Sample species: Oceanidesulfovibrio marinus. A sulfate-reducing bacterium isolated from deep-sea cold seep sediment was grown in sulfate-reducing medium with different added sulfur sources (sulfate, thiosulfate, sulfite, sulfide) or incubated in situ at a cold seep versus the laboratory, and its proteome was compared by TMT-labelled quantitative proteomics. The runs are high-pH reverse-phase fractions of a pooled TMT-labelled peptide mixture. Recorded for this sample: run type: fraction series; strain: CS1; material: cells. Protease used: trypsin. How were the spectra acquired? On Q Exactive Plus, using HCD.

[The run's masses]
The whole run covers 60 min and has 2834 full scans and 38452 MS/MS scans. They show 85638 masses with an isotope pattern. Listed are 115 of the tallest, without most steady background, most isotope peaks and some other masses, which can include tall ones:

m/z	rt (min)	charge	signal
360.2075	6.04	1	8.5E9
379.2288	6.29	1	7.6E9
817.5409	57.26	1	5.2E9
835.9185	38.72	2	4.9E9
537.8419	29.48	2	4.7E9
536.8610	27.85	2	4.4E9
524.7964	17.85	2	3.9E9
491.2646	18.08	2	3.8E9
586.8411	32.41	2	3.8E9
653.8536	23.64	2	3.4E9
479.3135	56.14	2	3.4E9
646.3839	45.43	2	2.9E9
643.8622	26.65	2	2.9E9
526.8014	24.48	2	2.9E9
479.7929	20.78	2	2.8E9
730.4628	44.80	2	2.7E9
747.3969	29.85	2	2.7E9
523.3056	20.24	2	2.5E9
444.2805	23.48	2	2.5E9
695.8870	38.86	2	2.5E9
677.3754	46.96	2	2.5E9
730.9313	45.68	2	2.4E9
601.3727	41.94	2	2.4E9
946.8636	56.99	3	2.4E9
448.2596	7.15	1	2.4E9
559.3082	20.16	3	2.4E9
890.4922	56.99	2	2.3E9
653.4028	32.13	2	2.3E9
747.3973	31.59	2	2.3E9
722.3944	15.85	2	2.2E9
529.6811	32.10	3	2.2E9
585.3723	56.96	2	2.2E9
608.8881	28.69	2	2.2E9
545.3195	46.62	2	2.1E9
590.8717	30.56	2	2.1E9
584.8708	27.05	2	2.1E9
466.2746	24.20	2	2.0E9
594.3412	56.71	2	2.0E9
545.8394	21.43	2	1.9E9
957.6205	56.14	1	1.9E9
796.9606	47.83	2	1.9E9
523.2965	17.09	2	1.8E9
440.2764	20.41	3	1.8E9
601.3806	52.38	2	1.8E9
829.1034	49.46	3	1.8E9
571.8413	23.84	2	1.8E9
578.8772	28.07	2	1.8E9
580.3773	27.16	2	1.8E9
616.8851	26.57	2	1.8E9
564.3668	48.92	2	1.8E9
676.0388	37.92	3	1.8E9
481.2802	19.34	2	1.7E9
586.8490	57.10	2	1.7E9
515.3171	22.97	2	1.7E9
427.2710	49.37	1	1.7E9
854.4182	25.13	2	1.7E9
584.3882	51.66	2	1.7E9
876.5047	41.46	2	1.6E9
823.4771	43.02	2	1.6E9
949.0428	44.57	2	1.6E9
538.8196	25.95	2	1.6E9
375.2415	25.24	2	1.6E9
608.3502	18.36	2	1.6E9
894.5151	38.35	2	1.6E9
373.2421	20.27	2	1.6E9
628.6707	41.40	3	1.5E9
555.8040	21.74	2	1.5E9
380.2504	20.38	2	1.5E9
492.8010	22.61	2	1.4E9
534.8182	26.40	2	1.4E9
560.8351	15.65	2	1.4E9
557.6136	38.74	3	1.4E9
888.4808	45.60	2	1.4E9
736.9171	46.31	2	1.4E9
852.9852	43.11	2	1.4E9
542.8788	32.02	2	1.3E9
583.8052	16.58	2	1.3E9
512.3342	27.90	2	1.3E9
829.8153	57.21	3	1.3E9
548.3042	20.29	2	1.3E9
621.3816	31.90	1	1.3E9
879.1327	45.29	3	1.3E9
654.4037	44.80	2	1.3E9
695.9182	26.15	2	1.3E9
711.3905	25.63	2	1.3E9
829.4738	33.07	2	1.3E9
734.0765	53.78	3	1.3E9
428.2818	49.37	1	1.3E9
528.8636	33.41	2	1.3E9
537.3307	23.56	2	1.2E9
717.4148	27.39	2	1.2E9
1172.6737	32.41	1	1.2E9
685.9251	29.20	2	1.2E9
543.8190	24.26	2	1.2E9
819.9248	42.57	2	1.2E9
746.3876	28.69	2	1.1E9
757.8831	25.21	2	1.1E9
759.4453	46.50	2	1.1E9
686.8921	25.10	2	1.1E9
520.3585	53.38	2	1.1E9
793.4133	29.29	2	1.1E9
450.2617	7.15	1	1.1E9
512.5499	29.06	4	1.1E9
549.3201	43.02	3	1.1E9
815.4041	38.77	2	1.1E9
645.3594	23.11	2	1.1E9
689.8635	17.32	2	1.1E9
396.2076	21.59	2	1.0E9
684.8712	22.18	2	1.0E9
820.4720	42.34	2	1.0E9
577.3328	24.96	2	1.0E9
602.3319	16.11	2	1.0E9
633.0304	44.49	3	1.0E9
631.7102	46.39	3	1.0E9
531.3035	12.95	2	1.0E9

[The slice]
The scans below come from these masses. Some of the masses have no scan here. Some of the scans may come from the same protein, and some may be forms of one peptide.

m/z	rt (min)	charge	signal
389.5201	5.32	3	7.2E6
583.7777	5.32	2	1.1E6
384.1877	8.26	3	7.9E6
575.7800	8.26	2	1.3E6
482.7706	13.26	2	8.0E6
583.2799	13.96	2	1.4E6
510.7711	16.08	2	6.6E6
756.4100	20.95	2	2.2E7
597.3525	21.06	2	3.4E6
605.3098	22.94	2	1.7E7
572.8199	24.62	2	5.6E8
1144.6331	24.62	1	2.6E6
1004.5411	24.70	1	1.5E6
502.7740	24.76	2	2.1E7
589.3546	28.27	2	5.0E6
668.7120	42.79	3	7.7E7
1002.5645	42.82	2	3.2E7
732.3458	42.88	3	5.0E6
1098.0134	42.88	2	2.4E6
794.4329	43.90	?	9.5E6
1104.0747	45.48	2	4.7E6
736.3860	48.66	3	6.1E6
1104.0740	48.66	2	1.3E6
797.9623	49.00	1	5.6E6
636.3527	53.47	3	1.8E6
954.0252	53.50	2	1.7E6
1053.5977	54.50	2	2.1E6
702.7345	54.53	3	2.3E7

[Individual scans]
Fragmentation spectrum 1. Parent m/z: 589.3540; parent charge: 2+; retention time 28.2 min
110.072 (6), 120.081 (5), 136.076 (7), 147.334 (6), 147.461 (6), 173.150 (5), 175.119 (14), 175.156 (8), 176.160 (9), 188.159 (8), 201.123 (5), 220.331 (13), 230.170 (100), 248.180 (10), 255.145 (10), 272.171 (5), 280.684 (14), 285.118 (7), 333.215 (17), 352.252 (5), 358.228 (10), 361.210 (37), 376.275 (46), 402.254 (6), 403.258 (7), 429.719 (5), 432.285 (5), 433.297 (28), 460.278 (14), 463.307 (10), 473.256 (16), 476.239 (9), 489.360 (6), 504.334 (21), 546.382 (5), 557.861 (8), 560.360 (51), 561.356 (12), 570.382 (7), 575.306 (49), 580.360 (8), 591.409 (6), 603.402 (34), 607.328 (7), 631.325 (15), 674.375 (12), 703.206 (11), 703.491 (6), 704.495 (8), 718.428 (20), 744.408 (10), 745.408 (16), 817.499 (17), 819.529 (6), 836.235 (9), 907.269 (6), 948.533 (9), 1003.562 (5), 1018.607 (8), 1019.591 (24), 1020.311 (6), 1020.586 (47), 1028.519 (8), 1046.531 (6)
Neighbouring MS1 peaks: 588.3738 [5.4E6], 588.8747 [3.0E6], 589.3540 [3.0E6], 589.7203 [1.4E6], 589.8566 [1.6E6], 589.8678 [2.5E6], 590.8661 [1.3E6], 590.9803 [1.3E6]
Ranking:
  (tmt)-MVDVAGK(tmt), 0.99
Peak annotations:
tag ion: 230.170
a1: 333.215
b1: 361.210
y1: 376.275
a2: 432.285
y2: 433.297
b2: 460.278
y3: 504.334
b3: 575.306
y4: 603.402
b4: 674.375
y5: 718.428
b5: 745.408
y6: 817.499

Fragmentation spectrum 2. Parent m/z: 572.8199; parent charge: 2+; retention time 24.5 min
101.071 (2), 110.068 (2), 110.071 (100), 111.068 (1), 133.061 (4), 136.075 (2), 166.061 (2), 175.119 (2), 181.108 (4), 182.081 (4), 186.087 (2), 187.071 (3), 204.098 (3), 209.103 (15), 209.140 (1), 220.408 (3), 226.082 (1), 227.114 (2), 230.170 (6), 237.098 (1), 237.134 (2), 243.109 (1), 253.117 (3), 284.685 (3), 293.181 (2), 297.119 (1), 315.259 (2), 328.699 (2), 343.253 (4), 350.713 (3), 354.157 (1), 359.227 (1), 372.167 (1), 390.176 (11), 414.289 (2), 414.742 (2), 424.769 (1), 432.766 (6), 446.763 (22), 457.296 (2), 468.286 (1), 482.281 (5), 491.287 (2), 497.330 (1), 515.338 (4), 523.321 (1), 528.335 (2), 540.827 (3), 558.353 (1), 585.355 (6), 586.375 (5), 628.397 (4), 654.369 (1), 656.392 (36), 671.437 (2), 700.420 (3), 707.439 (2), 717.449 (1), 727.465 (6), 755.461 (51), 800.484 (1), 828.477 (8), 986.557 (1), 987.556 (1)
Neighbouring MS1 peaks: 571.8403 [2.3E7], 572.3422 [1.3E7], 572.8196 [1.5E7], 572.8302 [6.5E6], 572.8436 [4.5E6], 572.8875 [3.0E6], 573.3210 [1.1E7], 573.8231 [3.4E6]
Ranking:
  (tmt)-INAGAVHAY, 0.99
Peak annotations:
imm H: 110.071
imm Y: 136.075
internal-HA-CO: 181.108
y1: 182.081
internal-NA: 186.087
internal-HA: 209.103
internal-VH-CO: 209.140
tag ion: 230.170
internal-VH: 237.134
internal-NAG: 243.109
y2: 253.117
a1: 315.259
b1: 343.253
y3-H2O: 372.167
y3: 390.176
b7^2: 446.763
b2: 457.296
b8^2: 482.281
b3: 528.335
b4: 585.355
a5: 628.397
b5: 656.392
a6: 727.465
b6: 755.461

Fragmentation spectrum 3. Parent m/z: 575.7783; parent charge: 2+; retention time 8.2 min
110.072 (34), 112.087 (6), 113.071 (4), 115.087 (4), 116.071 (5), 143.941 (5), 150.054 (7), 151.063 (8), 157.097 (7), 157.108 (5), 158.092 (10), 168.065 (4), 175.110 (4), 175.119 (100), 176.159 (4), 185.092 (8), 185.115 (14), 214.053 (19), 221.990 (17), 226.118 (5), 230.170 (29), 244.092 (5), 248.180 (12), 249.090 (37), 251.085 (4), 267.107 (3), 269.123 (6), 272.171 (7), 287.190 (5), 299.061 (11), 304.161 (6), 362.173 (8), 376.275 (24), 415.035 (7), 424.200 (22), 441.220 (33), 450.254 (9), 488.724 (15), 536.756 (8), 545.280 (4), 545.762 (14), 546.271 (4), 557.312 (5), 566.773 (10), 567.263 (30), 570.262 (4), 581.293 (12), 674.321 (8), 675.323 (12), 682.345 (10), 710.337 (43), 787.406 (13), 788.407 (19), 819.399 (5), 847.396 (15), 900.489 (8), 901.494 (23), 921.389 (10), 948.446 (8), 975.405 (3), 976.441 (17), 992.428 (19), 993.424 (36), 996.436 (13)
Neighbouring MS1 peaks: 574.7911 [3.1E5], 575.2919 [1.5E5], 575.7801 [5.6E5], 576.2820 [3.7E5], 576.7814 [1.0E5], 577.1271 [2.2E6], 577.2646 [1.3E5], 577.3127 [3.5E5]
Ranking:
  (tmt)-GYMEHER, 0.99
Peak annotations:
imm H: 110.072
imm R-NH3: 112.087
y1-H2O: 157.108
y1-NH3: 158.092
y1: 175.119
tag ion: 230.170
internal-EH: 267.107
b1: 287.190
y2: 304.161
b5^2: 424.200
y3: 441.220
b2: 450.254
b6^2: 488.724
prec-H2O^2: 566.773
prec-NH3^2: 567.263
y4: 570.262
b3: 581.293
a4: 682.345
b4: 710.337
a5: 819.399
b5: 847.396
a6: 948.446
b6: 976.441

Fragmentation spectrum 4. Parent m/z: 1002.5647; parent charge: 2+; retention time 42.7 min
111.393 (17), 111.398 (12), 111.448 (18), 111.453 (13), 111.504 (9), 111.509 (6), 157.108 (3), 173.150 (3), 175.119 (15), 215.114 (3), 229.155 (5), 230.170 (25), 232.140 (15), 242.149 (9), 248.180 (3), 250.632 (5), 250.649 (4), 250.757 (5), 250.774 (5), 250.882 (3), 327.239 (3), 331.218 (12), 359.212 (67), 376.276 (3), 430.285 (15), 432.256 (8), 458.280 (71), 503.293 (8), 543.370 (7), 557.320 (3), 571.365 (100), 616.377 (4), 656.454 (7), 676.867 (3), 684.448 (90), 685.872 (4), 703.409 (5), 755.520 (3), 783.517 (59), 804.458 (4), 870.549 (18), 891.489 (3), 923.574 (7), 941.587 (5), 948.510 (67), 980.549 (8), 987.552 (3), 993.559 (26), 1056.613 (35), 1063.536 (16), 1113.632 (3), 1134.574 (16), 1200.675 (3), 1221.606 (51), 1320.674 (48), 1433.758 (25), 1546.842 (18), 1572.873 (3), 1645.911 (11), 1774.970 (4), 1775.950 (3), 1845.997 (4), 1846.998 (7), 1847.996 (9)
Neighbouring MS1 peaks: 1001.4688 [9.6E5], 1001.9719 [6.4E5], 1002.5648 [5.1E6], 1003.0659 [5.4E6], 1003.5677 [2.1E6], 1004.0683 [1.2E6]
Ranking:
  (tmt)-EVLIVSADGSTSLATVGR, 0.99
Peak annotations:
y1-H2O: 157.108
y1: 175.119
y2-NH3: 215.114
tag ion: 230.170
y2: 232.140
a1: 331.218
b1: 359.212
a2: 430.285
y4: 432.256
b2: 458.280
y5: 503.293
a3: 543.370
b3: 571.365
y6: 616.377
a4: 656.454
b4: 684.448
y7: 703.409
a5: 755.520
b5: 783.517
y8: 804.458
b6: 870.549
y9: 891.489
b7-H2O: 923.574
b7: 941.587
y10: 948.510
prec-H2O^2: 993.559
b8: 1056.613
y11: 1063.536
b9: 1113.632
y12: 1134.574
b10: 1200.675
y13: 1221.606
y14: 1320.674
y15: 1433.758
y16: 1546.842
b14: 1572.873
y17: 1645.911

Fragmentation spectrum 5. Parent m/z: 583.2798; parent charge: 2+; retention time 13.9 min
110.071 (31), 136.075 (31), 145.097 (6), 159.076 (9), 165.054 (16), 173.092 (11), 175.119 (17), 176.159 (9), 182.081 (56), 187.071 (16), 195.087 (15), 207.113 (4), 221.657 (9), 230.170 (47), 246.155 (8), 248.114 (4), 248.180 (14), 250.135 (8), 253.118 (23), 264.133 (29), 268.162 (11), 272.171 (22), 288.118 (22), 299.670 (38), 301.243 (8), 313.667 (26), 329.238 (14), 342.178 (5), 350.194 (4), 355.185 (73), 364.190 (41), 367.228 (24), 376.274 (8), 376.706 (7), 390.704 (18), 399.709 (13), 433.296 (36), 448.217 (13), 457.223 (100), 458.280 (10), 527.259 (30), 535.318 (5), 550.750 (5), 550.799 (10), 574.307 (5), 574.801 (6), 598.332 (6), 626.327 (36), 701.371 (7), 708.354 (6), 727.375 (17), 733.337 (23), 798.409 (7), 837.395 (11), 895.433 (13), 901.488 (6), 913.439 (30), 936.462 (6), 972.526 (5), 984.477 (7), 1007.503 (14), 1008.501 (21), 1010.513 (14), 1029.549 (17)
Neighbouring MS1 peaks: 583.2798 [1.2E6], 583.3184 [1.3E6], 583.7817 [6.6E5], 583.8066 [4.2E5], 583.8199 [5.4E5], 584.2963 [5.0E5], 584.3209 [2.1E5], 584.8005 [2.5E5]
Ranking:
  (tmt)-HC(cam)VTADAY, 0.99
Peak annotations:
imm H: 110.071
imm Y: 136.075
internal-TA-CO: 145.097
internal-AD-CO: 159.076
internal-TA: 173.092
y1: 182.081
internal-AD: 187.071
tag ion: 230.170
y2: 253.118
internal-TAD: 288.118
b4-H2O^2: 355.185
b4^2: 364.190
b1: 367.228
b5-H2O^2: 390.704
b5^2: 399.709
b6-H2O^2: 448.217
b6^2: 457.223
b2: 527.259
a3: 598.332
b3: 626.327
b4: 727.375
b5: 798.409
b6-H2O: 895.433
b6: 913.439
b7: 984.477

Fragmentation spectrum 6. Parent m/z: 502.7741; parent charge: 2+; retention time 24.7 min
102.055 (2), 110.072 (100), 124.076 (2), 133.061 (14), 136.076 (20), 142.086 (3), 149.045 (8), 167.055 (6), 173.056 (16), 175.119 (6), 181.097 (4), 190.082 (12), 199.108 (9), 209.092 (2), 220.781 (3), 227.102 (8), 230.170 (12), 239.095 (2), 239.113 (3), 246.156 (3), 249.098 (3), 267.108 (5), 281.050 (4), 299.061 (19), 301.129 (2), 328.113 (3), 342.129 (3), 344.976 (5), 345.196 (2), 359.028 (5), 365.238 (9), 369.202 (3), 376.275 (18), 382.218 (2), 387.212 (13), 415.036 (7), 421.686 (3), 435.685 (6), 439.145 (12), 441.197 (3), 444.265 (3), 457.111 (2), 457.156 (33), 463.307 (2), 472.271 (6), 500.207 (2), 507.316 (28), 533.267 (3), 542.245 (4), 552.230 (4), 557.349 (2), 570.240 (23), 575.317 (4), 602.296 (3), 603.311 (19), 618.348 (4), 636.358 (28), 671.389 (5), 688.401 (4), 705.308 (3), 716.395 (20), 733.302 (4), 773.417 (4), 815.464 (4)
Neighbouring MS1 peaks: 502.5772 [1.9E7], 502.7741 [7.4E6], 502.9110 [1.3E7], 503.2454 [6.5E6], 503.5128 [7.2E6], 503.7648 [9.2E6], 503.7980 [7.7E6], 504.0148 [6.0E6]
Ranking:
  (tmt)-GQGMLVGN, 0.98
Peak annotations:
y1: 133.061
y2-NH3: 173.056
y2: 190.082
tag ion: 230.170
b3: 472.271
a4: 575.317
b4: 603.311
a5: 688.401
b5: 716.395
b6: 815.464

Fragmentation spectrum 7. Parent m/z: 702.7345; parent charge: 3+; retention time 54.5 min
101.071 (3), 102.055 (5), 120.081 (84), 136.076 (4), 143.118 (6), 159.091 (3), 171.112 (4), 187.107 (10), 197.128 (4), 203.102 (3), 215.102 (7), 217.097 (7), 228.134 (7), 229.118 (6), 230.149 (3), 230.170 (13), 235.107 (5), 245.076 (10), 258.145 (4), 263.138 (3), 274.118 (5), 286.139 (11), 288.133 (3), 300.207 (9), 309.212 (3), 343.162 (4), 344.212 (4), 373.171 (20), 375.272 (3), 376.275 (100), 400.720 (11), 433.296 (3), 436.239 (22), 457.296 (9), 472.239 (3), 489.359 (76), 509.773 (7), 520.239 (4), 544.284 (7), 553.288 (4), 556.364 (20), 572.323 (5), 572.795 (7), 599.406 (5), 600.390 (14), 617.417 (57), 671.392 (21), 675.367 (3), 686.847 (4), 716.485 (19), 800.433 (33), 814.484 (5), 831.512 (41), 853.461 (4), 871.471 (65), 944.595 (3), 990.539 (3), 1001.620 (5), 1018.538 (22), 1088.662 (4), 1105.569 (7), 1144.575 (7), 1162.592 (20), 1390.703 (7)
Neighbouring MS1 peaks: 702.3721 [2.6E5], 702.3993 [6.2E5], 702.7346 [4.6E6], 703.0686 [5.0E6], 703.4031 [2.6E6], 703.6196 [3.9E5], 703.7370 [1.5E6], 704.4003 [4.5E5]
Ranking:
  (tmt)-NLVDEAFSGIDVQLK(tmt), 0.99
Peak annotations:
imm Q: 101.071
imm E: 102.055
imm F: 120.081
internal-GI-CO: 143.118
internal-GI: 171.112
internal-VD-CO: 187.107
internal-VD: 215.102
internal-FS-H2O: 217.097
internal-VQ: 228.134
internal-ID: 229.118
tag ion: 230.170
internal-FS: 235.107
internal-DE: 245.076
internal-SGI: 258.145
internal-GID: 286.139
y3^2: 309.212
internal-DVQ: 343.162
b1: 344.212
internal-SGID: 373.171
y1: 376.275
b2: 457.296
y2: 489.359
b3: 556.364
y3-H2O: 599.406
y3-NH3: 600.390
y3: 617.417
b4: 671.392
y4: 716.485
b5: 800.433
y5-NH3: 814.484
y5: 831.512
b6-H2O: 853.461
b6: 871.471
y6: 944.595
a7: 990.539
y7: 1001.620
b7: 1018.538
b8: 1105.569
b9-H2O: 1144.575
b9: 1162.592
b11: 1390.703

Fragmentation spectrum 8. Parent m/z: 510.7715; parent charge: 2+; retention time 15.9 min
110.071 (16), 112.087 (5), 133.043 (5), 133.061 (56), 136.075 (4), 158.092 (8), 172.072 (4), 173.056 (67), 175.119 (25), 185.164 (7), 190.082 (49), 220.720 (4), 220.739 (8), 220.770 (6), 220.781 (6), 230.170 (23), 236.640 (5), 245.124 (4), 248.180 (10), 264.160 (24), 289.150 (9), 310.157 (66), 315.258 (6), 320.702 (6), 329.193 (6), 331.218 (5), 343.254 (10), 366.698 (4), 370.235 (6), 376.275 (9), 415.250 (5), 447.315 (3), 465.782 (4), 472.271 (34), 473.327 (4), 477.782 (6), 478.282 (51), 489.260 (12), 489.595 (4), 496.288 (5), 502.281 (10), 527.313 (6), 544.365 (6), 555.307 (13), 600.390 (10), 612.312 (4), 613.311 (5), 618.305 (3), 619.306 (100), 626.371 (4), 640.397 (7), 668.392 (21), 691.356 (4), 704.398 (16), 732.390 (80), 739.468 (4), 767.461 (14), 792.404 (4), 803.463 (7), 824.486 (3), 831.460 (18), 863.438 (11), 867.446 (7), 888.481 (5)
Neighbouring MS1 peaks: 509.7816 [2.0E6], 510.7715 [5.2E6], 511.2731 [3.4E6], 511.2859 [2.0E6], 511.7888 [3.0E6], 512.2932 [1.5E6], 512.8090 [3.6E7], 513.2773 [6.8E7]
Relative to scan 6, this peptide measures about 15.99 Da heavier. Shared peaks include that scan's b3, y1 and y2. Moved by the same mass: scan 6's b4 to 619.306, b5 to 732.390, b6 to 831.460.
Ranking:
  (tmt)-GQGM(ox)LVGN, 0.99
Peak annotations:
y1: 133.061
y2-H2O: 172.072
y2-NH3: 173.056
y2: 190.082
tag ion: 230.170
y3: 289.150
b2: 415.250
b3: 472.271
b4-CH4SO: 555.307
b4: 619.306
b5-CH4SO: 668.392
a5: 704.398
b5: 732.390
b6-CH4SO: 767.461
a6: 803.463
b7-CH4SO: 824.486
b6: 831.460
b7: 888.481

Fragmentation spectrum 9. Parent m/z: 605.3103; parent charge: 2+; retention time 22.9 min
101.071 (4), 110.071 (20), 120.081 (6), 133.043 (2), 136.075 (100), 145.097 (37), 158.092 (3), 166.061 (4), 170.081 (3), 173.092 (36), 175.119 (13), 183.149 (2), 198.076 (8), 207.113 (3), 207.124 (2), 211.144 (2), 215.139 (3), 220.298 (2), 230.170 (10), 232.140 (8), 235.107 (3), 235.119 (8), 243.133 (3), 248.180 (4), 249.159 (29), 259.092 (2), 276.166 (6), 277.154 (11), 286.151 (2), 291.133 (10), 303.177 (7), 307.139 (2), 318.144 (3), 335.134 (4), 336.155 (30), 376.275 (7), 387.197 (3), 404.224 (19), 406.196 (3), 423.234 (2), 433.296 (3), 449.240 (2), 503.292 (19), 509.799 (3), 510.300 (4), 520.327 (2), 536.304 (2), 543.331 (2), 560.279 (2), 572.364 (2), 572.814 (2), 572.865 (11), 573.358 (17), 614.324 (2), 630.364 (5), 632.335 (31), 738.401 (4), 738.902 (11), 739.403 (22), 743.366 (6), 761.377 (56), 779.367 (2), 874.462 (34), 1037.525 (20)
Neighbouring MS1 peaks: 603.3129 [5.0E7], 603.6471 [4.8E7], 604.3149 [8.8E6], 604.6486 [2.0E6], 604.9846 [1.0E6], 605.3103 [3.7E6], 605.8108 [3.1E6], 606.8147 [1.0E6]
Ranking:
  TAYLEEVTAGR, 0.99
Peak annotations:
imm Y: 136.075
a2: 145.097
y1-NH3: 158.092
b2: 173.092
y1: 175.119
internal-AY-CO: 207.113
internal-LE-CO: 215.139
y2: 232.140
internal-AY: 235.107
internal-LE: 243.133
internal-YL-CO: 249.159
internal-EE: 259.092
internal-YL: 277.154
y3-NH3: 286.151
y3: 303.177
b3-H2O: 318.144
b3: 336.155
y4-NH3: 387.197
y4: 404.224
internal-YLE: 406.196
b4: 449.240
y5: 503.292
y6-H2O: 614.324
y6: 632.335
y7-H2O: 743.366
y7: 761.377
y8: 874.462
y9: 1037.525

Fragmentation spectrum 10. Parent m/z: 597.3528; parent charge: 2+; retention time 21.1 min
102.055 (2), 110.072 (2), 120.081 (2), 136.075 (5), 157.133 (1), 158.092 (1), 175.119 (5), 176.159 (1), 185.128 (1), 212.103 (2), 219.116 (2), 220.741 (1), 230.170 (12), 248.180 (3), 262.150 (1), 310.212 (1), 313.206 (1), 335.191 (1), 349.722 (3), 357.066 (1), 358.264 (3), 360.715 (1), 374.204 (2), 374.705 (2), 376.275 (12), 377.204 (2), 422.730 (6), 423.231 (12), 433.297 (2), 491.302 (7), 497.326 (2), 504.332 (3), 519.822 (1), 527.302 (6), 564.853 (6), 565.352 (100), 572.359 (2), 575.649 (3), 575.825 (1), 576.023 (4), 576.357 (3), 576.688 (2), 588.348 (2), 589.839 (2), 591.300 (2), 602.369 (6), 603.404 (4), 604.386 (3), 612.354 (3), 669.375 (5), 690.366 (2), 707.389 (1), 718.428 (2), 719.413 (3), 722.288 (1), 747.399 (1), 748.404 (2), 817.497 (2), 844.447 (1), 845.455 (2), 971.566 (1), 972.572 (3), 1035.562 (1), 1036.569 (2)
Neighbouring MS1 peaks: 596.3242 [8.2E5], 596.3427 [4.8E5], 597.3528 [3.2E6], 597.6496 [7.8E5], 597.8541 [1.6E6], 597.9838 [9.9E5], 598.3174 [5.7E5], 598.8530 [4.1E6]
Relative to scan 1, the neutral mass is about 16.00 Da heavier. Shared peaks include scan 1's y1, y2, y3, y4, y5 and y6. Moved by the same mass: scan 1's b1 to 377.204, b3 to 591.300, b4 to 690.366.
Ranking:
  (tmt)-M(ox)VDVAGK(tmt), 0.90
Peak annotations:
tag ion: 230.170
y1-H2O: 358.264
y1: 376.275
b1: 377.204
y2: 433.297
y3: 504.332
b3-CH4SO: 527.302
prec-CH4SO^2: 565.352
prec-H2O^2: 588.348
b3: 591.300
y4: 603.404
b4: 690.366
y5: 718.428
y6: 817.497

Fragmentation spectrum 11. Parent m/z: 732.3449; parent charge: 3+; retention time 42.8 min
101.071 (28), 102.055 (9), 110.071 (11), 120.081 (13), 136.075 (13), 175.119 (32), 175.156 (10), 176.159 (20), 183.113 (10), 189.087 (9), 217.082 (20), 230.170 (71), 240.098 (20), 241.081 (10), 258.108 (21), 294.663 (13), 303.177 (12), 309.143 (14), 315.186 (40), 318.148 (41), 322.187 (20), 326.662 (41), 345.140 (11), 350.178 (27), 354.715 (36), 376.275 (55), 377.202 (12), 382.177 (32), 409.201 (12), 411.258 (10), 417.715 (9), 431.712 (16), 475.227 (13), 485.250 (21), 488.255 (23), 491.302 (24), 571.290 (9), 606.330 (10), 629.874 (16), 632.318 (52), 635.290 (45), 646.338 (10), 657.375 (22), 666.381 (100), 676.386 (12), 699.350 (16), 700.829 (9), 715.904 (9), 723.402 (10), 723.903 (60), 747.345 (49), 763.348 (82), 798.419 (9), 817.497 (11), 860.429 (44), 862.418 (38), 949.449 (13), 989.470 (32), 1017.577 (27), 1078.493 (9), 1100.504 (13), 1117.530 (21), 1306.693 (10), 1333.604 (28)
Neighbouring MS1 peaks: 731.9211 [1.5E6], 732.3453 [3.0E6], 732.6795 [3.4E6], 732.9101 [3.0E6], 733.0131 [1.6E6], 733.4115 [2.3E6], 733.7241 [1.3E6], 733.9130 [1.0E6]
Ranking:
  (tmt)-EEM(ox)QVSEQEIDFYFR, 0.99
Peak annotations:
imm Q: 101.071
imm E: 102.055
imm F: 120.081
imm Y: 136.075
y1: 175.119
tag ion: 230.170
y2: 322.187
internal-SEQ: 345.140
y3: 485.250
b2: 488.255
b3-CH4SO: 571.290
y4: 632.318
b3: 635.290
b4-CH4SO: 699.350
y5: 747.345
b4: 763.348
b5-CH4SO: 798.419
y6: 860.429
b5: 862.418
b6: 949.449
y7: 989.470
b7: 1078.493
y8-NH3: 1100.504
y8: 1117.530
y10: 1333.604

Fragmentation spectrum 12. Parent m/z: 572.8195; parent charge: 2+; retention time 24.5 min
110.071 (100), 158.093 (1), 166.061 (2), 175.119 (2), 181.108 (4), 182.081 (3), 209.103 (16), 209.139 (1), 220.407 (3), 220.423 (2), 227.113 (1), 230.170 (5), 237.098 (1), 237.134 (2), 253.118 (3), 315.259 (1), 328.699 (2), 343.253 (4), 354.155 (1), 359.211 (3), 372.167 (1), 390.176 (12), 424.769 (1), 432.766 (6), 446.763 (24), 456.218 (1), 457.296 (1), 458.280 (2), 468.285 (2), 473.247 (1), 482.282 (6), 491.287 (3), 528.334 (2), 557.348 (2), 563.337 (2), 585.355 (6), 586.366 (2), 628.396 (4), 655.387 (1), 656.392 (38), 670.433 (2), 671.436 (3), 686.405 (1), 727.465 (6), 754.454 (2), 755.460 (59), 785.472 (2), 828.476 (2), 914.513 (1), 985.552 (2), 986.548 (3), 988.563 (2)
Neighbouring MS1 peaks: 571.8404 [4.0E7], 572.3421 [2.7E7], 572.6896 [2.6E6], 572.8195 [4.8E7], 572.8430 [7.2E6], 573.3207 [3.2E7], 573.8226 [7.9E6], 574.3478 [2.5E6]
The same precursor as scan 2 and at about the same time. The peaks in common include scan 2's b4, b5, b6, b7^2, b8^2, y1, y2 and y3.
Ranking:
  (tmt)-INAGAVHAY, 0.99
Peak annotations:
imm H: 110.071
internal-HA-CO: 181.108
y1: 182.081
internal-HA: 209.103
internal-VH-CO: 209.139
tag ion: 230.170
internal-VH: 237.134
y2: 253.118
a1: 315.259
b1: 343.253
y3-H2O: 372.167
y3: 390.176
b7^2: 446.763
b2: 457.296
b8^2: 482.282
b3: 528.334
b4: 585.355
a5: 628.396
b5: 656.392
a6: 727.465
b6: 755.460

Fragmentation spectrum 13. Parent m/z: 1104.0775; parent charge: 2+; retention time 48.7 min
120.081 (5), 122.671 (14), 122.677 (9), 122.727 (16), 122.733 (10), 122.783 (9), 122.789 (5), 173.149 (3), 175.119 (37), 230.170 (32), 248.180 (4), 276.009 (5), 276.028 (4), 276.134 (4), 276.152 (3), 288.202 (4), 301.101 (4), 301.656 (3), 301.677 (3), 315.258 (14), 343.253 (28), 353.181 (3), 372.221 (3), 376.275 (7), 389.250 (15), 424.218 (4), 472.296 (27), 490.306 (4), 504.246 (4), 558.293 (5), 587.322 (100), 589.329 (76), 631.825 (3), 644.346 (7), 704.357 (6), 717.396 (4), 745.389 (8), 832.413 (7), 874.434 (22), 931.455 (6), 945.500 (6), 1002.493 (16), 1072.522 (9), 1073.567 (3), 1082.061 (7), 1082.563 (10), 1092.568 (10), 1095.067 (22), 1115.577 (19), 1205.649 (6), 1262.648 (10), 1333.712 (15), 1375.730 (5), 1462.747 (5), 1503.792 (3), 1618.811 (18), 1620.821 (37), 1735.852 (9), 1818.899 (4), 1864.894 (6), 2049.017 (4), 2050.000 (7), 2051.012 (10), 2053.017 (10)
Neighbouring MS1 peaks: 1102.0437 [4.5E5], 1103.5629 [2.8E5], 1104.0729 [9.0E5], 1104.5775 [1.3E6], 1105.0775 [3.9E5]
Ranking:
  (tmt)-LEDGTEGAIFLQN(deam)AETIR, 0.99
Peak annotations:
imm F: 120.081
y1: 175.119
tag ion: 230.170
y2: 288.202
a1: 315.258
b1: 343.253
y3-NH3: 372.221
y3: 389.250
b2: 472.296
internal-FLQN(deam): 504.246
b3: 587.322
y5: 589.329
b4: 644.346
y6: 704.357
a5: 717.396
b5: 745.389
y7: 832.413
b6: 874.434
b7: 931.455
y8: 945.500
b8: 1002.493
y9: 1092.568
prec-H2O^2: 1095.067
b9: 1115.577
y10: 1205.649
b10: 1262.648
y12: 1333.712
b11: 1375.730
y13: 1462.747
b12: 1503.792
b13: 1618.811
y15: 1620.821
y16: 1735.852
b15: 1818.899
y17: 1864.894

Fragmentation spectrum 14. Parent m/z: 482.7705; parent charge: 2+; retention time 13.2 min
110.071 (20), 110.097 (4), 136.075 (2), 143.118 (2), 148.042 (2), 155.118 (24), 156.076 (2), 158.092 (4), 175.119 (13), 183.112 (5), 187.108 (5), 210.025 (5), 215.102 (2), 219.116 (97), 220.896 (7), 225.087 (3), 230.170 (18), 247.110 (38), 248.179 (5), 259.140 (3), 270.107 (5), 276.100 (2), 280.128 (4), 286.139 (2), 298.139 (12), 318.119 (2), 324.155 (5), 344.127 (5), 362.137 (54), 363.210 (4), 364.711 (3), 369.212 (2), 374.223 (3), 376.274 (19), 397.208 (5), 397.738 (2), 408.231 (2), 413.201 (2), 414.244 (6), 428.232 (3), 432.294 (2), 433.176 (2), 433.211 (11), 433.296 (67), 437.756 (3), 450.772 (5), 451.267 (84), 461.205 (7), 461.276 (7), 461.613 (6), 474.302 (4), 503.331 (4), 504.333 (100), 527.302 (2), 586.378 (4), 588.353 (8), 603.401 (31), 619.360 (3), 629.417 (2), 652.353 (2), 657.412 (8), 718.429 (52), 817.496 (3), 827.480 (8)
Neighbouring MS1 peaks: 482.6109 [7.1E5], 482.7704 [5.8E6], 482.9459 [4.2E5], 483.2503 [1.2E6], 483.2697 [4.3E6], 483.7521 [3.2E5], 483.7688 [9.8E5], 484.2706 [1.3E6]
Compared with scan 10, the neutral mass is about 229.16 Da lighter. Shared peaks include that scan's y1, y2, y3, y4, y5 and y6. Moved by the same mass: scan 10's b3 to 362.137, b4 to 461.205.
Ranking:
  M(ox)VDVAGK(tmt), 0.99
Peak annotations:
b2-CH4SO: 183.112
internal-VD-CO: 187.108
internal-VD: 215.102
a2: 219.116
tag ion: 230.170
b2: 247.110
internal-DVA: 286.139
b3-CH4SO: 298.139
b3-H2O: 344.127
b3: 362.137
y1: 376.274
b4-CH4SO: 397.208
a4: 433.211
y2: 433.296
prec-CH4SO^2: 450.772
b4: 461.205
y3: 504.333
y4-NH3: 586.378
y4: 603.401
y5: 718.429
y6: 817.496

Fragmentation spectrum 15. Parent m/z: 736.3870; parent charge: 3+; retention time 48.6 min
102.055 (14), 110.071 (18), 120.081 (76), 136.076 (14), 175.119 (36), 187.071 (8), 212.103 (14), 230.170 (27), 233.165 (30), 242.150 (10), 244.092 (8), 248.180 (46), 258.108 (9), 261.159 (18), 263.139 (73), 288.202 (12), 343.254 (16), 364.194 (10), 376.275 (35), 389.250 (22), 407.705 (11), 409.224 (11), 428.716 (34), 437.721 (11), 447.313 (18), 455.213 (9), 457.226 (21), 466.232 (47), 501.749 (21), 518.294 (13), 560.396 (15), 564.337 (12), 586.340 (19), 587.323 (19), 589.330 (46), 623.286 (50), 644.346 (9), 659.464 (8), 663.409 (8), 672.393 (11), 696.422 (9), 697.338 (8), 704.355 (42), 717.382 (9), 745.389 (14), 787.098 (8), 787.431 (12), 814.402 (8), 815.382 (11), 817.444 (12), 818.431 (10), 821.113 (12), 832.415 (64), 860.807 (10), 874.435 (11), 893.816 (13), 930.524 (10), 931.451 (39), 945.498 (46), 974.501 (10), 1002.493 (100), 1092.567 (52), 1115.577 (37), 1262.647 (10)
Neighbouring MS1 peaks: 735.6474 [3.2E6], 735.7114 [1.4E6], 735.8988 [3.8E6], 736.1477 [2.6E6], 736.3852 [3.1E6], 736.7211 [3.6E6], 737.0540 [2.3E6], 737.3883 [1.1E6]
The same neutral mass as scan 13, in a different charge state and at about the same time. Recurring here: that scan's y1, y2, y3, y5, y6, y7, y8 and y9.
Ranking:
  (tmt)-LEDGTEGAIFLQN(deam)AETIR, 0.99
Peak annotations:
imm E: 102.055
imm F: 120.081
y1: 175.119
internal-EG: 187.071
tag ion: 230.170
internal-IF-CO: 233.165
internal-LQ: 242.150
internal-QN(deam): 244.092
internal-EGA: 258.108
internal-IF: 261.159
y2: 288.202
b1: 343.254
y3: 389.250
y7-H2O^2: 407.705
y4: 518.294
b3: 587.323
y5: 589.330
b4: 644.346
y6: 704.355
b5: 745.389
y7-H2O: 814.402
y7-NH3: 815.382
y7: 832.415
b6: 874.435
b7: 931.451
y8: 945.498
a8: 974.501
b8: 1002.493
y9: 1092.567
b9: 1115.577
b10: 1262.647

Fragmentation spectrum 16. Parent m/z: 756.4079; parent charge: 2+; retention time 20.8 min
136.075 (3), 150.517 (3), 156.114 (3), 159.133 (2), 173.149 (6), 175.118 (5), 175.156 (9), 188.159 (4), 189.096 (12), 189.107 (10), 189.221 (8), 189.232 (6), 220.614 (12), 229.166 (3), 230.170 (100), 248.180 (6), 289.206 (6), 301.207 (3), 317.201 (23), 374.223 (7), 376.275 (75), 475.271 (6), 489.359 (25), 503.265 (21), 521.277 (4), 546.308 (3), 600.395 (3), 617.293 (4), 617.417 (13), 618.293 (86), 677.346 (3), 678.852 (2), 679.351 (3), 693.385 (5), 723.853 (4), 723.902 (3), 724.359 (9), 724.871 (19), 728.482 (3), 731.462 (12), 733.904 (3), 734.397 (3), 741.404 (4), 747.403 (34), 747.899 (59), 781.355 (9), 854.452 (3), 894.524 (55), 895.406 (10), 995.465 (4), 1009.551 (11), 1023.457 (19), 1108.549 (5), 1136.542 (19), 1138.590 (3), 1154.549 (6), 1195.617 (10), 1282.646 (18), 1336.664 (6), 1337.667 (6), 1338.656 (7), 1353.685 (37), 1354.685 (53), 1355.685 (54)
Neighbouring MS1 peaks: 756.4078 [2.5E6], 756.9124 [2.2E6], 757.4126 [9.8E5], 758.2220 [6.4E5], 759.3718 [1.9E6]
Ranking:
  (tmt)-SGEDYNQLK(tmt), 0.99
Peak annotations:
imm Y: 136.075
tag ion: 230.170
a1: 289.206
b1: 317.201
b2: 374.223
y1: 376.275
a3: 475.271
y2: 489.359
b3: 503.265
y3-NH3: 600.395
y3: 617.417
b4: 618.293
y4: 731.462
prec-H2O^2: 747.403
prec-NH3^2: 747.899
b5: 781.355
y5: 894.524
b6: 895.406
a7: 995.465
y6: 1009.551
b7: 1023.457
a8: 1108.549
b8: 1136.542
y7: 1138.590
y8: 1195.617

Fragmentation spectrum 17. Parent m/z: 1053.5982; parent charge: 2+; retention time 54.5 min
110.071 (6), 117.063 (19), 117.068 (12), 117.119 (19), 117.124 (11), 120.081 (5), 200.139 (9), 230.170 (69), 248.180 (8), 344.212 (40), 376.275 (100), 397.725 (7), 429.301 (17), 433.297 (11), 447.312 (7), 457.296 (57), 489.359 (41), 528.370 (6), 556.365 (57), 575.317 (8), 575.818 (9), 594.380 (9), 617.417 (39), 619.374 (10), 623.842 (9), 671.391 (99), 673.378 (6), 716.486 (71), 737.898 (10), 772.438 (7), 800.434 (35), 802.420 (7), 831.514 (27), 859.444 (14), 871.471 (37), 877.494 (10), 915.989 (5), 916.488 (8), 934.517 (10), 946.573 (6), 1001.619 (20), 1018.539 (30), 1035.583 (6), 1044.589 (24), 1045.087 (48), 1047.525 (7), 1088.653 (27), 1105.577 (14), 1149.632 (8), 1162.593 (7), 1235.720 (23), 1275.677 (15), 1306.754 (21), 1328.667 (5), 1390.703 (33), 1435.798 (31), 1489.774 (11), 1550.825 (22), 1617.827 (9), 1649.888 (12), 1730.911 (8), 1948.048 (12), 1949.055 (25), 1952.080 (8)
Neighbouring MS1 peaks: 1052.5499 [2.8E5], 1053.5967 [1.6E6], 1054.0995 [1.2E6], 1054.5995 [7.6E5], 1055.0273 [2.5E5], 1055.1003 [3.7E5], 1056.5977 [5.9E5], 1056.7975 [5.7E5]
The same neutral mass as scan 7, in a different charge state and at about the same time. Recurring here: that scan's b9, b11, y1, y2, y3, y4, y5 and y7.
Ranking:
  (tmt)-NLVDEAFSGIDVQLK(tmt), 0.99
Peak annotations:
imm F: 120.081
tag ion: 230.170
b1: 344.212
y1: 376.275
a2: 429.301
b2: 457.296
y2: 489.359
a3: 528.370
b3: 556.365
y3: 617.417
b4: 671.391
y4: 716.486
a5: 772.438
b5: 800.434
y5: 831.514
b6: 871.471
y7: 1001.619
b7: 1018.539
prec-H2O^2: 1044.589
prec-NH3^2: 1045.087
y8: 1088.653
b8: 1105.577
b9: 1162.593
y9: 1235.720
b10: 1275.677
y10: 1306.754
b11: 1390.703
y11: 1435.798
b12: 1489.774
y12: 1550.825
b13: 1617.827
y13: 1649.888
b14: 1730.911

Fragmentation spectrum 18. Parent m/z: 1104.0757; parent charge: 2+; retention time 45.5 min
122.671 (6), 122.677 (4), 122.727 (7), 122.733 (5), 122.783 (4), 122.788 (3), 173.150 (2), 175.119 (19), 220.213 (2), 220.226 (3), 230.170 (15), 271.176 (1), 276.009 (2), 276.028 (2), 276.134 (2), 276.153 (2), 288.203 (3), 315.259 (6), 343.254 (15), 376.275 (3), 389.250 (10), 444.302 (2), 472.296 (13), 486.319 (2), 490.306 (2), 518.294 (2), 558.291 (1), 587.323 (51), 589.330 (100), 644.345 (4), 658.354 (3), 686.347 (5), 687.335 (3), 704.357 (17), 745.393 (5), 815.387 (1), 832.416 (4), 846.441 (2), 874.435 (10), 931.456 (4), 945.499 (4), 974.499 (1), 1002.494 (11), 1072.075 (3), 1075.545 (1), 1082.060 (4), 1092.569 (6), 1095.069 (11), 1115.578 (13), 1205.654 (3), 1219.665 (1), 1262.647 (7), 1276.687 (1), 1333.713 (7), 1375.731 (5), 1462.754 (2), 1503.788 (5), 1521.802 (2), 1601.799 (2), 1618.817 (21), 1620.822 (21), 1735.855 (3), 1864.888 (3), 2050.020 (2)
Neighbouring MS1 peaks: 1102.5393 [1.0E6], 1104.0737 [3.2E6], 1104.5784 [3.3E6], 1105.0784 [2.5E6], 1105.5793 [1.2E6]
Same neutral mass as scan 15, at another charge, but 3 min earlier. Shared peaks include scan 15's y2, y3, y4, y5, y6, y7, y8 and y9.
Ranking:
  (tmt)-LEDGTEGAIFLQN(deam)AETIR, 0.99
Peak annotations:
y1: 175.119
tag ion: 230.170
y2-NH3: 271.176
y2: 288.203
a1: 315.259
b1: 343.254
y3: 389.250
a2: 444.302
b2: 472.296
y4: 518.294
b3: 587.323
y5: 589.330
b4: 644.345
y12-H2O^2: 658.354
y6-H2O: 686.347
y6-NH3: 687.335
y6: 704.357
b5: 745.393
y7-NH3: 815.387
y7: 832.416
a6: 846.441
b6: 874.435
b7: 931.456
y8: 945.499
a8: 974.499
b8: 1002.494
y9-NH3: 1075.545
y9: 1092.569
prec-H2O^2: 1095.069
b9: 1115.578
y10: 1205.654
b10: 1262.647
y11: 1276.687
y12: 1333.713
b11: 1375.731
y13: 1462.754
b12: 1503.788
b13-NH3: 1601.799
b13: 1618.817
y15: 1620.822
y16: 1735.855
y17: 1864.888

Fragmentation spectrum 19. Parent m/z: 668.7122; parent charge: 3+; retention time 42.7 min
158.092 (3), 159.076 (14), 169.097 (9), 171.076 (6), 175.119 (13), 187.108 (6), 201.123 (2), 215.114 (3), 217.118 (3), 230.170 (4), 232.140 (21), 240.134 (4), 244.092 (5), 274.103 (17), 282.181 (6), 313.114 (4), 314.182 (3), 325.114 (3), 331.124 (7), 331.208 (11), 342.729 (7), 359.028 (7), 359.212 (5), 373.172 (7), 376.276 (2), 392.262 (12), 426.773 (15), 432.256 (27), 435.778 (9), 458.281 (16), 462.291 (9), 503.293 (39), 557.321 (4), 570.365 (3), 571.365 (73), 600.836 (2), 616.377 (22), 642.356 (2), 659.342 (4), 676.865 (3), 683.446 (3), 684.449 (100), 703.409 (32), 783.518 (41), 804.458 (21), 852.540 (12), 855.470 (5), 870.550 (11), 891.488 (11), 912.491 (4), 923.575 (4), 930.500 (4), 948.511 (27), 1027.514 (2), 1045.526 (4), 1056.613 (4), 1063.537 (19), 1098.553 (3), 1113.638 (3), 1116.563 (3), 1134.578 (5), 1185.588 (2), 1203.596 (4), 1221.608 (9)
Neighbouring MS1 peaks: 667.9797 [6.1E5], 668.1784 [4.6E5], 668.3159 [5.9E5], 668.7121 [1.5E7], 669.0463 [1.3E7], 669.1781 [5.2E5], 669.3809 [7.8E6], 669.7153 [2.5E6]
Same neutral mass as scan 4, at another charge and at about the same time. Recurring here: scan 4's y6, y7, y8, y9, y10, y11, y12 and y13.
Ranking:
  (tmt)-EVLIVSADGSTSLATVGR, 0.99
Peak annotations:
y1-NH3: 158.092
internal-SA: 159.076
internal-VS-H2O: 169.097
y1: 175.119
internal-VS: 187.108
internal-SL: 201.123
y2-NH3: 215.114
tag ion: 230.170
y2: 232.140
internal-ADG: 244.092
internal-SAD: 274.103
y3-NH3: 314.182
internal-SADG: 331.124
y3: 331.208
b1: 359.212
internal-VSAD: 373.172
y4: 432.256
b2: 458.281
y5: 503.293
b3: 571.365
y6: 616.377
b4: 684.449
y7: 703.409
b5: 783.518
y8: 804.458
b6-H2O: 852.540
b6: 870.550
y9: 891.488
b7-H2O: 923.575
y10-H2O: 930.500
y10: 948.511
y11-H2O: 1045.526
b8: 1056.613
y11: 1063.537
b9: 1113.638
y12-H2O: 1116.563
y12: 1134.578
y13-H2O: 1203.596
y13: 1221.608

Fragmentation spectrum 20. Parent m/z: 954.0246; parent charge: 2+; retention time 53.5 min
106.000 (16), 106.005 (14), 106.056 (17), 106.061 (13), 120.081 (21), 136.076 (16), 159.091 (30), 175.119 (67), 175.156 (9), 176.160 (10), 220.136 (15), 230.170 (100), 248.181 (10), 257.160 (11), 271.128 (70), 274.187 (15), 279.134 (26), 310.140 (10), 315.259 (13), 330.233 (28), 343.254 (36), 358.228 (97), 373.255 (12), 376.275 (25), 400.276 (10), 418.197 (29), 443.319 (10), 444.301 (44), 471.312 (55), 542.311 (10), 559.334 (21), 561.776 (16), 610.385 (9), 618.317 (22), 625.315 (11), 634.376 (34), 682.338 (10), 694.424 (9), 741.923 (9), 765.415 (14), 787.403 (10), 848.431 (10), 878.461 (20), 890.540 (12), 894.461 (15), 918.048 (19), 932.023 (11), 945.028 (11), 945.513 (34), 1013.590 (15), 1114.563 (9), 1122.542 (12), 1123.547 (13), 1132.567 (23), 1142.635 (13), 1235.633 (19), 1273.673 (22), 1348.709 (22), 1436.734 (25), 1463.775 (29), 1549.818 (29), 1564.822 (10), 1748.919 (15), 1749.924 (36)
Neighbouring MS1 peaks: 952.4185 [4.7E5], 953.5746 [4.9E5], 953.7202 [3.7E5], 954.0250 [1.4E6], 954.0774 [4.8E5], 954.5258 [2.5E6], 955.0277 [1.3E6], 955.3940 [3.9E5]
Ranking:
  (tmt)-QLYMENNLIWVVR, 0.99
Peak annotations:
imm Y: 136.076
imm W: 159.091
y1: 175.119
tag ion: 230.170
y2-NH3: 257.160
y2: 274.187
a1: 330.233
b1: 358.228
y3: 373.255
a2: 443.319
b2: 471.312
y4-NH3: 542.311
y4: 559.334
b3: 634.376
b4: 765.415
b5: 894.461
prec-NH3^2: 945.513
y8: 1013.590
b7: 1122.542
b7 iso1: 1123.547
y9: 1142.635
b8: 1235.633
y10: 1273.673
b9: 1348.709
y11: 1436.734
y12: 1549.818

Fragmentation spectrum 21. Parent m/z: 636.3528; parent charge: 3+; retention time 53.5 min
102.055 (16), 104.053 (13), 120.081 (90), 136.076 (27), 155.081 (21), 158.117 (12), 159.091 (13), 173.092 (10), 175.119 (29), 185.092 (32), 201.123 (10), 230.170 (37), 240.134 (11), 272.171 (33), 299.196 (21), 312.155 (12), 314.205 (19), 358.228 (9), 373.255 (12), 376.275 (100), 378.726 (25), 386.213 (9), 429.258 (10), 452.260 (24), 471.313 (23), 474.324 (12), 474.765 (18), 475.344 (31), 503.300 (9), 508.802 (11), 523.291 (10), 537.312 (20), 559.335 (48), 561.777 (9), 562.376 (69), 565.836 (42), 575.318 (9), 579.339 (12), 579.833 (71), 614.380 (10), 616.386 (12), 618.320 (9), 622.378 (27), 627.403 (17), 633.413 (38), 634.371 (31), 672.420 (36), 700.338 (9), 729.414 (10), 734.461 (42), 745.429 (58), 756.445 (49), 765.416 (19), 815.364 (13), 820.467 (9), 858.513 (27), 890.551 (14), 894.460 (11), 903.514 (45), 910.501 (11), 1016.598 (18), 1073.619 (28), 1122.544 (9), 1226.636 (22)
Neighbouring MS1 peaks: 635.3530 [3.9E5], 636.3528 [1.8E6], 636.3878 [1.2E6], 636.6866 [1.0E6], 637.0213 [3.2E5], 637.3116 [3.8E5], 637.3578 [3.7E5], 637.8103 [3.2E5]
The same neutral mass as scan 20, in a different charge state and at about the same time. Recurring here: scan 20's b2, b3, b4, b5, b7, y1, y3 and y4.
Ranking:
  (tmt)-QLYMENNLIWVVR, 0.99
Peak annotations:
imm E: 102.055
imm M: 104.053
imm Y: 136.076
imm W: 159.091
y1: 175.119
tag ion: 230.170
b1: 358.228
y3: 373.255
b2: 471.313
y4: 559.335
b3: 634.371
y5: 672.420
b4: 765.416
b5: 894.460
b7: 1122.544

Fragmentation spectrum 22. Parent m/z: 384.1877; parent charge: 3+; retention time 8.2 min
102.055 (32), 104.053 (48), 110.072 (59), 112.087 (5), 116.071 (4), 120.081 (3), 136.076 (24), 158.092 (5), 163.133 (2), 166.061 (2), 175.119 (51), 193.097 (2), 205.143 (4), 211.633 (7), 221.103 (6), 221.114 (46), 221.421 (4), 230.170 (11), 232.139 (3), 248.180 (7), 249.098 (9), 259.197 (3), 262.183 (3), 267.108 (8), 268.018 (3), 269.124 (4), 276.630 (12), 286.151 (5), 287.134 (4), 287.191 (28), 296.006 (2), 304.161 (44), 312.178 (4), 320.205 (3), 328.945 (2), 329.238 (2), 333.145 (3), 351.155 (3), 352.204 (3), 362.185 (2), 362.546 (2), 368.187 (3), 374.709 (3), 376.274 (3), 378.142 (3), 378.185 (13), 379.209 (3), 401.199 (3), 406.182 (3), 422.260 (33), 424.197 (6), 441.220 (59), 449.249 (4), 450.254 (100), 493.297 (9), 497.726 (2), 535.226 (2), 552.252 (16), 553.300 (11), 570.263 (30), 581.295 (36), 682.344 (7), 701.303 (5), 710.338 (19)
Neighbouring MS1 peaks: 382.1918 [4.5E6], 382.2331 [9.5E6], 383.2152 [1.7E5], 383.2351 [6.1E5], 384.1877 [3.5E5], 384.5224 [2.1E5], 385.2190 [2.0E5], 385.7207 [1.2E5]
Same neutral mass as scan 3, at another charge and at about the same time. Shared peaks include scan 3's b2, b3, b4, b5^2, y1, y2, y3 and y4.
Ranking:
  (tmt)-GYMEHER, 0.99
Peak annotations:
imm E: 102.055
imm M: 104.053
imm H: 110.072
imm R-NH3: 112.087
imm Y: 136.076
y1-NH3: 158.092
y1: 175.119
y3^2: 221.114
tag ion: 230.170
internal-EH-H2O: 249.098
a1: 259.197
internal-EH: 267.108
y4-H2O^2: 276.630
y2-H2O: 286.151
y2-NH3: 287.134
b1: 287.191
y2: 304.161
y5^2: 351.155
prec-H2O^3: 378.185
a2: 422.260
b5^2: 424.197
y3: 441.220
b2: 450.254
y4-H2O: 552.252
a3: 553.300
y4: 570.263
b3: 581.295
a4: 682.344
y5: 701.303
b4: 710.338

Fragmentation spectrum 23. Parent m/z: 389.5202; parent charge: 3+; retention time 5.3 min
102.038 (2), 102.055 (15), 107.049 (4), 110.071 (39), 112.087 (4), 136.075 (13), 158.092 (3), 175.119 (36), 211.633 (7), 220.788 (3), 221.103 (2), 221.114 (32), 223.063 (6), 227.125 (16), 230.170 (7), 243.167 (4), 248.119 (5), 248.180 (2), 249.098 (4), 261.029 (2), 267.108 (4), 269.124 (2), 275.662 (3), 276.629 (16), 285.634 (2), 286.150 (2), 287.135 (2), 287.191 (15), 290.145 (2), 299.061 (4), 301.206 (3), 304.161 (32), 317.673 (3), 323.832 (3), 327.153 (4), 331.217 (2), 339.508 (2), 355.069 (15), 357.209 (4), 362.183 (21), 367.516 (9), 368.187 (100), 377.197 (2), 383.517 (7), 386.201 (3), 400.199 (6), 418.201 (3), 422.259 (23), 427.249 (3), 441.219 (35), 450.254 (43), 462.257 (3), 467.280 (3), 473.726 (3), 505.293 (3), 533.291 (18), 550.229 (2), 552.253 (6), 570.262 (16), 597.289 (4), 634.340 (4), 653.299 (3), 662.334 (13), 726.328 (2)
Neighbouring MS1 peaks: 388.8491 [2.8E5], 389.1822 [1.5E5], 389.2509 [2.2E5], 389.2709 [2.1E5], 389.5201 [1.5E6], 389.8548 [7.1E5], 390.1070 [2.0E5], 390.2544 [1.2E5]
Against scan 3, the neutral mass is about 16.00 Da heavier. Recurring here: that scan's b1, b2, y1, y2, y3 and y4. Shifted by that mass: that scan's b3 to 597.289, b4 to 726.328.
Ranking:
  (tmt)-GYM(ox)EHER, 0.99
Peak annotations:
imm E: 102.055
imm H: 110.071
imm R-NH3: 112.087
imm Y: 136.075
y1-NH3: 158.092
y1: 175.119
y3^2: 221.114
tag ion: 230.170
internal-EH-H2O: 249.098
internal-EH: 267.108
y4-H2O^2: 276.629
y4^2: 285.634
y2-H2O: 286.150
y2-NH3: 287.135
b1: 287.191
y2: 304.161
prec-CH4SO^3: 368.187
prec-H2O^3: 383.517
a2: 422.259
y3: 441.219
b2: 450.254
b3-CH4SO: 533.291
y4-H2O: 552.253
y4: 570.262
b3: 597.289
y5-CH4SO: 653.299
b4-CH4SO: 662.334
b4: 726.328

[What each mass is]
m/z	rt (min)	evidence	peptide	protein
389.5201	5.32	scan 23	(tmt)-GYM(ox)EHER	LemA family protein (A0A6P1ZCA9)
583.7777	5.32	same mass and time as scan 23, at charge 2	(tmt)-GYM(ox)EHER	LemA family protein (A0A6P1ZCA9)
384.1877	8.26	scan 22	(tmt)-GYMEHER	LemA family protein (A0A6P1ZCA9)
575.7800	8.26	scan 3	(tmt)-GYMEHER	LemA family protein (A0A6P1ZCA9)
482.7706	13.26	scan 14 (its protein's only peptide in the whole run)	M(ox)VDVAGK(tmt)	moaC (rests on one peptide)
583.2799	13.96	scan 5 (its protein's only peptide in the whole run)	(tmt)-HC(cam)VTADAY	Undecaprenyl-phosphate glucose phosphotransferase (A0ABX6NKF9) (rests on one peptide)
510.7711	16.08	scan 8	(tmt)-GQGM(ox)LVGN	3-dehydroquinate synthase II family protein (A0ABX6NH31)
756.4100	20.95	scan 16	(tmt)-SGEDYNQLK(tmt)	tig
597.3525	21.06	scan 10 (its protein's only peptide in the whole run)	(tmt)-M(ox)VDVAGK(tmt)	moaC (rests on one peptide)
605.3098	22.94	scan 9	TAYLEEVTAGR	3-dehydroquinate synthase II family protein (A0ABX6NH31)
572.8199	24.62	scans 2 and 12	(tmt)-INAGAVHAY	3-dehydroquinate synthase II family protein (A0ABX6NH31)
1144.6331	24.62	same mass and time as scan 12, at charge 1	(tmt)-INAGAVHAY	3-dehydroquinate synthase II family protein (A0ABX6NH31)
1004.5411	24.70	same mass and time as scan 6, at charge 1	(tmt)-GQGMLVGN	3-dehydroquinate synthase II family protein (A0ABX6NH31)
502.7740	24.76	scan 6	(tmt)-GQGMLVGN	3-dehydroquinate synthase II family protein (A0ABX6NH31)
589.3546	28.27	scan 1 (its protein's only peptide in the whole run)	(tmt)-MVDVAGK(tmt)	moaC (rests on one peptide)
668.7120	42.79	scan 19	(tmt)-EVLIVSADGSTSLATVGR	3-dehydroquinate synthase II family protein (A0ABX6NH31)
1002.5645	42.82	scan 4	(tmt)-EVLIVSADGSTSLATVGR	3-dehydroquinate synthase II family protein (A0ABX6NH31)
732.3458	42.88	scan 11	(tmt)-EEM(ox)QVSEQEIDFYFR	tig
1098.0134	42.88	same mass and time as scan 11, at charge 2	(tmt)-EEM(ox)QVSEQEIDFYFR	tig
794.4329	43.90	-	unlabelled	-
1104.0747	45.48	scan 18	(tmt)-LEDGTEGAIFLQN(deam)AETIR	3-dehydroquinate synthase II family protein (A0ABX6NH31)
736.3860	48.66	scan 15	(tmt)-LEDGTEGAIFLQN(deam)AETIR	3-dehydroquinate synthase II family protein (A0ABX6NH31)
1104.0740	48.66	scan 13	(tmt)-LEDGTEGAIFLQN(deam)AETIR	3-dehydroquinate synthase II family protein (A0ABX6NH31)
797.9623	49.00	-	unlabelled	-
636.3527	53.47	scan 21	(tmt)-QLYMENNLIWVVR	tig
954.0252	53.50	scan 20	(tmt)-QLYMENNLIWVVR	tig
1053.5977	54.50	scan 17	(tmt)-NLVDEAFSGIDVQLK(tmt)	LemA family protein (A0A6P1ZCA9)
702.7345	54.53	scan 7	(tmt)-NLVDEAFSGIDVQLK(tmt)	LemA family protein (A0A6P1ZCA9)

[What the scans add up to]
- Scans 2, 4, 6, 8, 9, 12, 13, 15, 18 and 19: 5 peptides of 3-dehydroquinate synthase II family protein (E8L03_13390, A0ABX6NH31). These scans cover residues 174-181, 206-214, 222-250 and 265-282 of its 324 residues.
- Scans 3, 7, 17, 22 and 23: 2 peptides of LemA family protein (DQK91_17730, A0A6P1ZCA9). These scans cover residues 27-41 and 56-62 of its 184 residues.
- Scans 11, 16, 20 and 21: 3 peptides of Trigger factor (tig, A0A6P1ZGE1). These scans cover residues 366-380 and 386-407 of its 451 residues.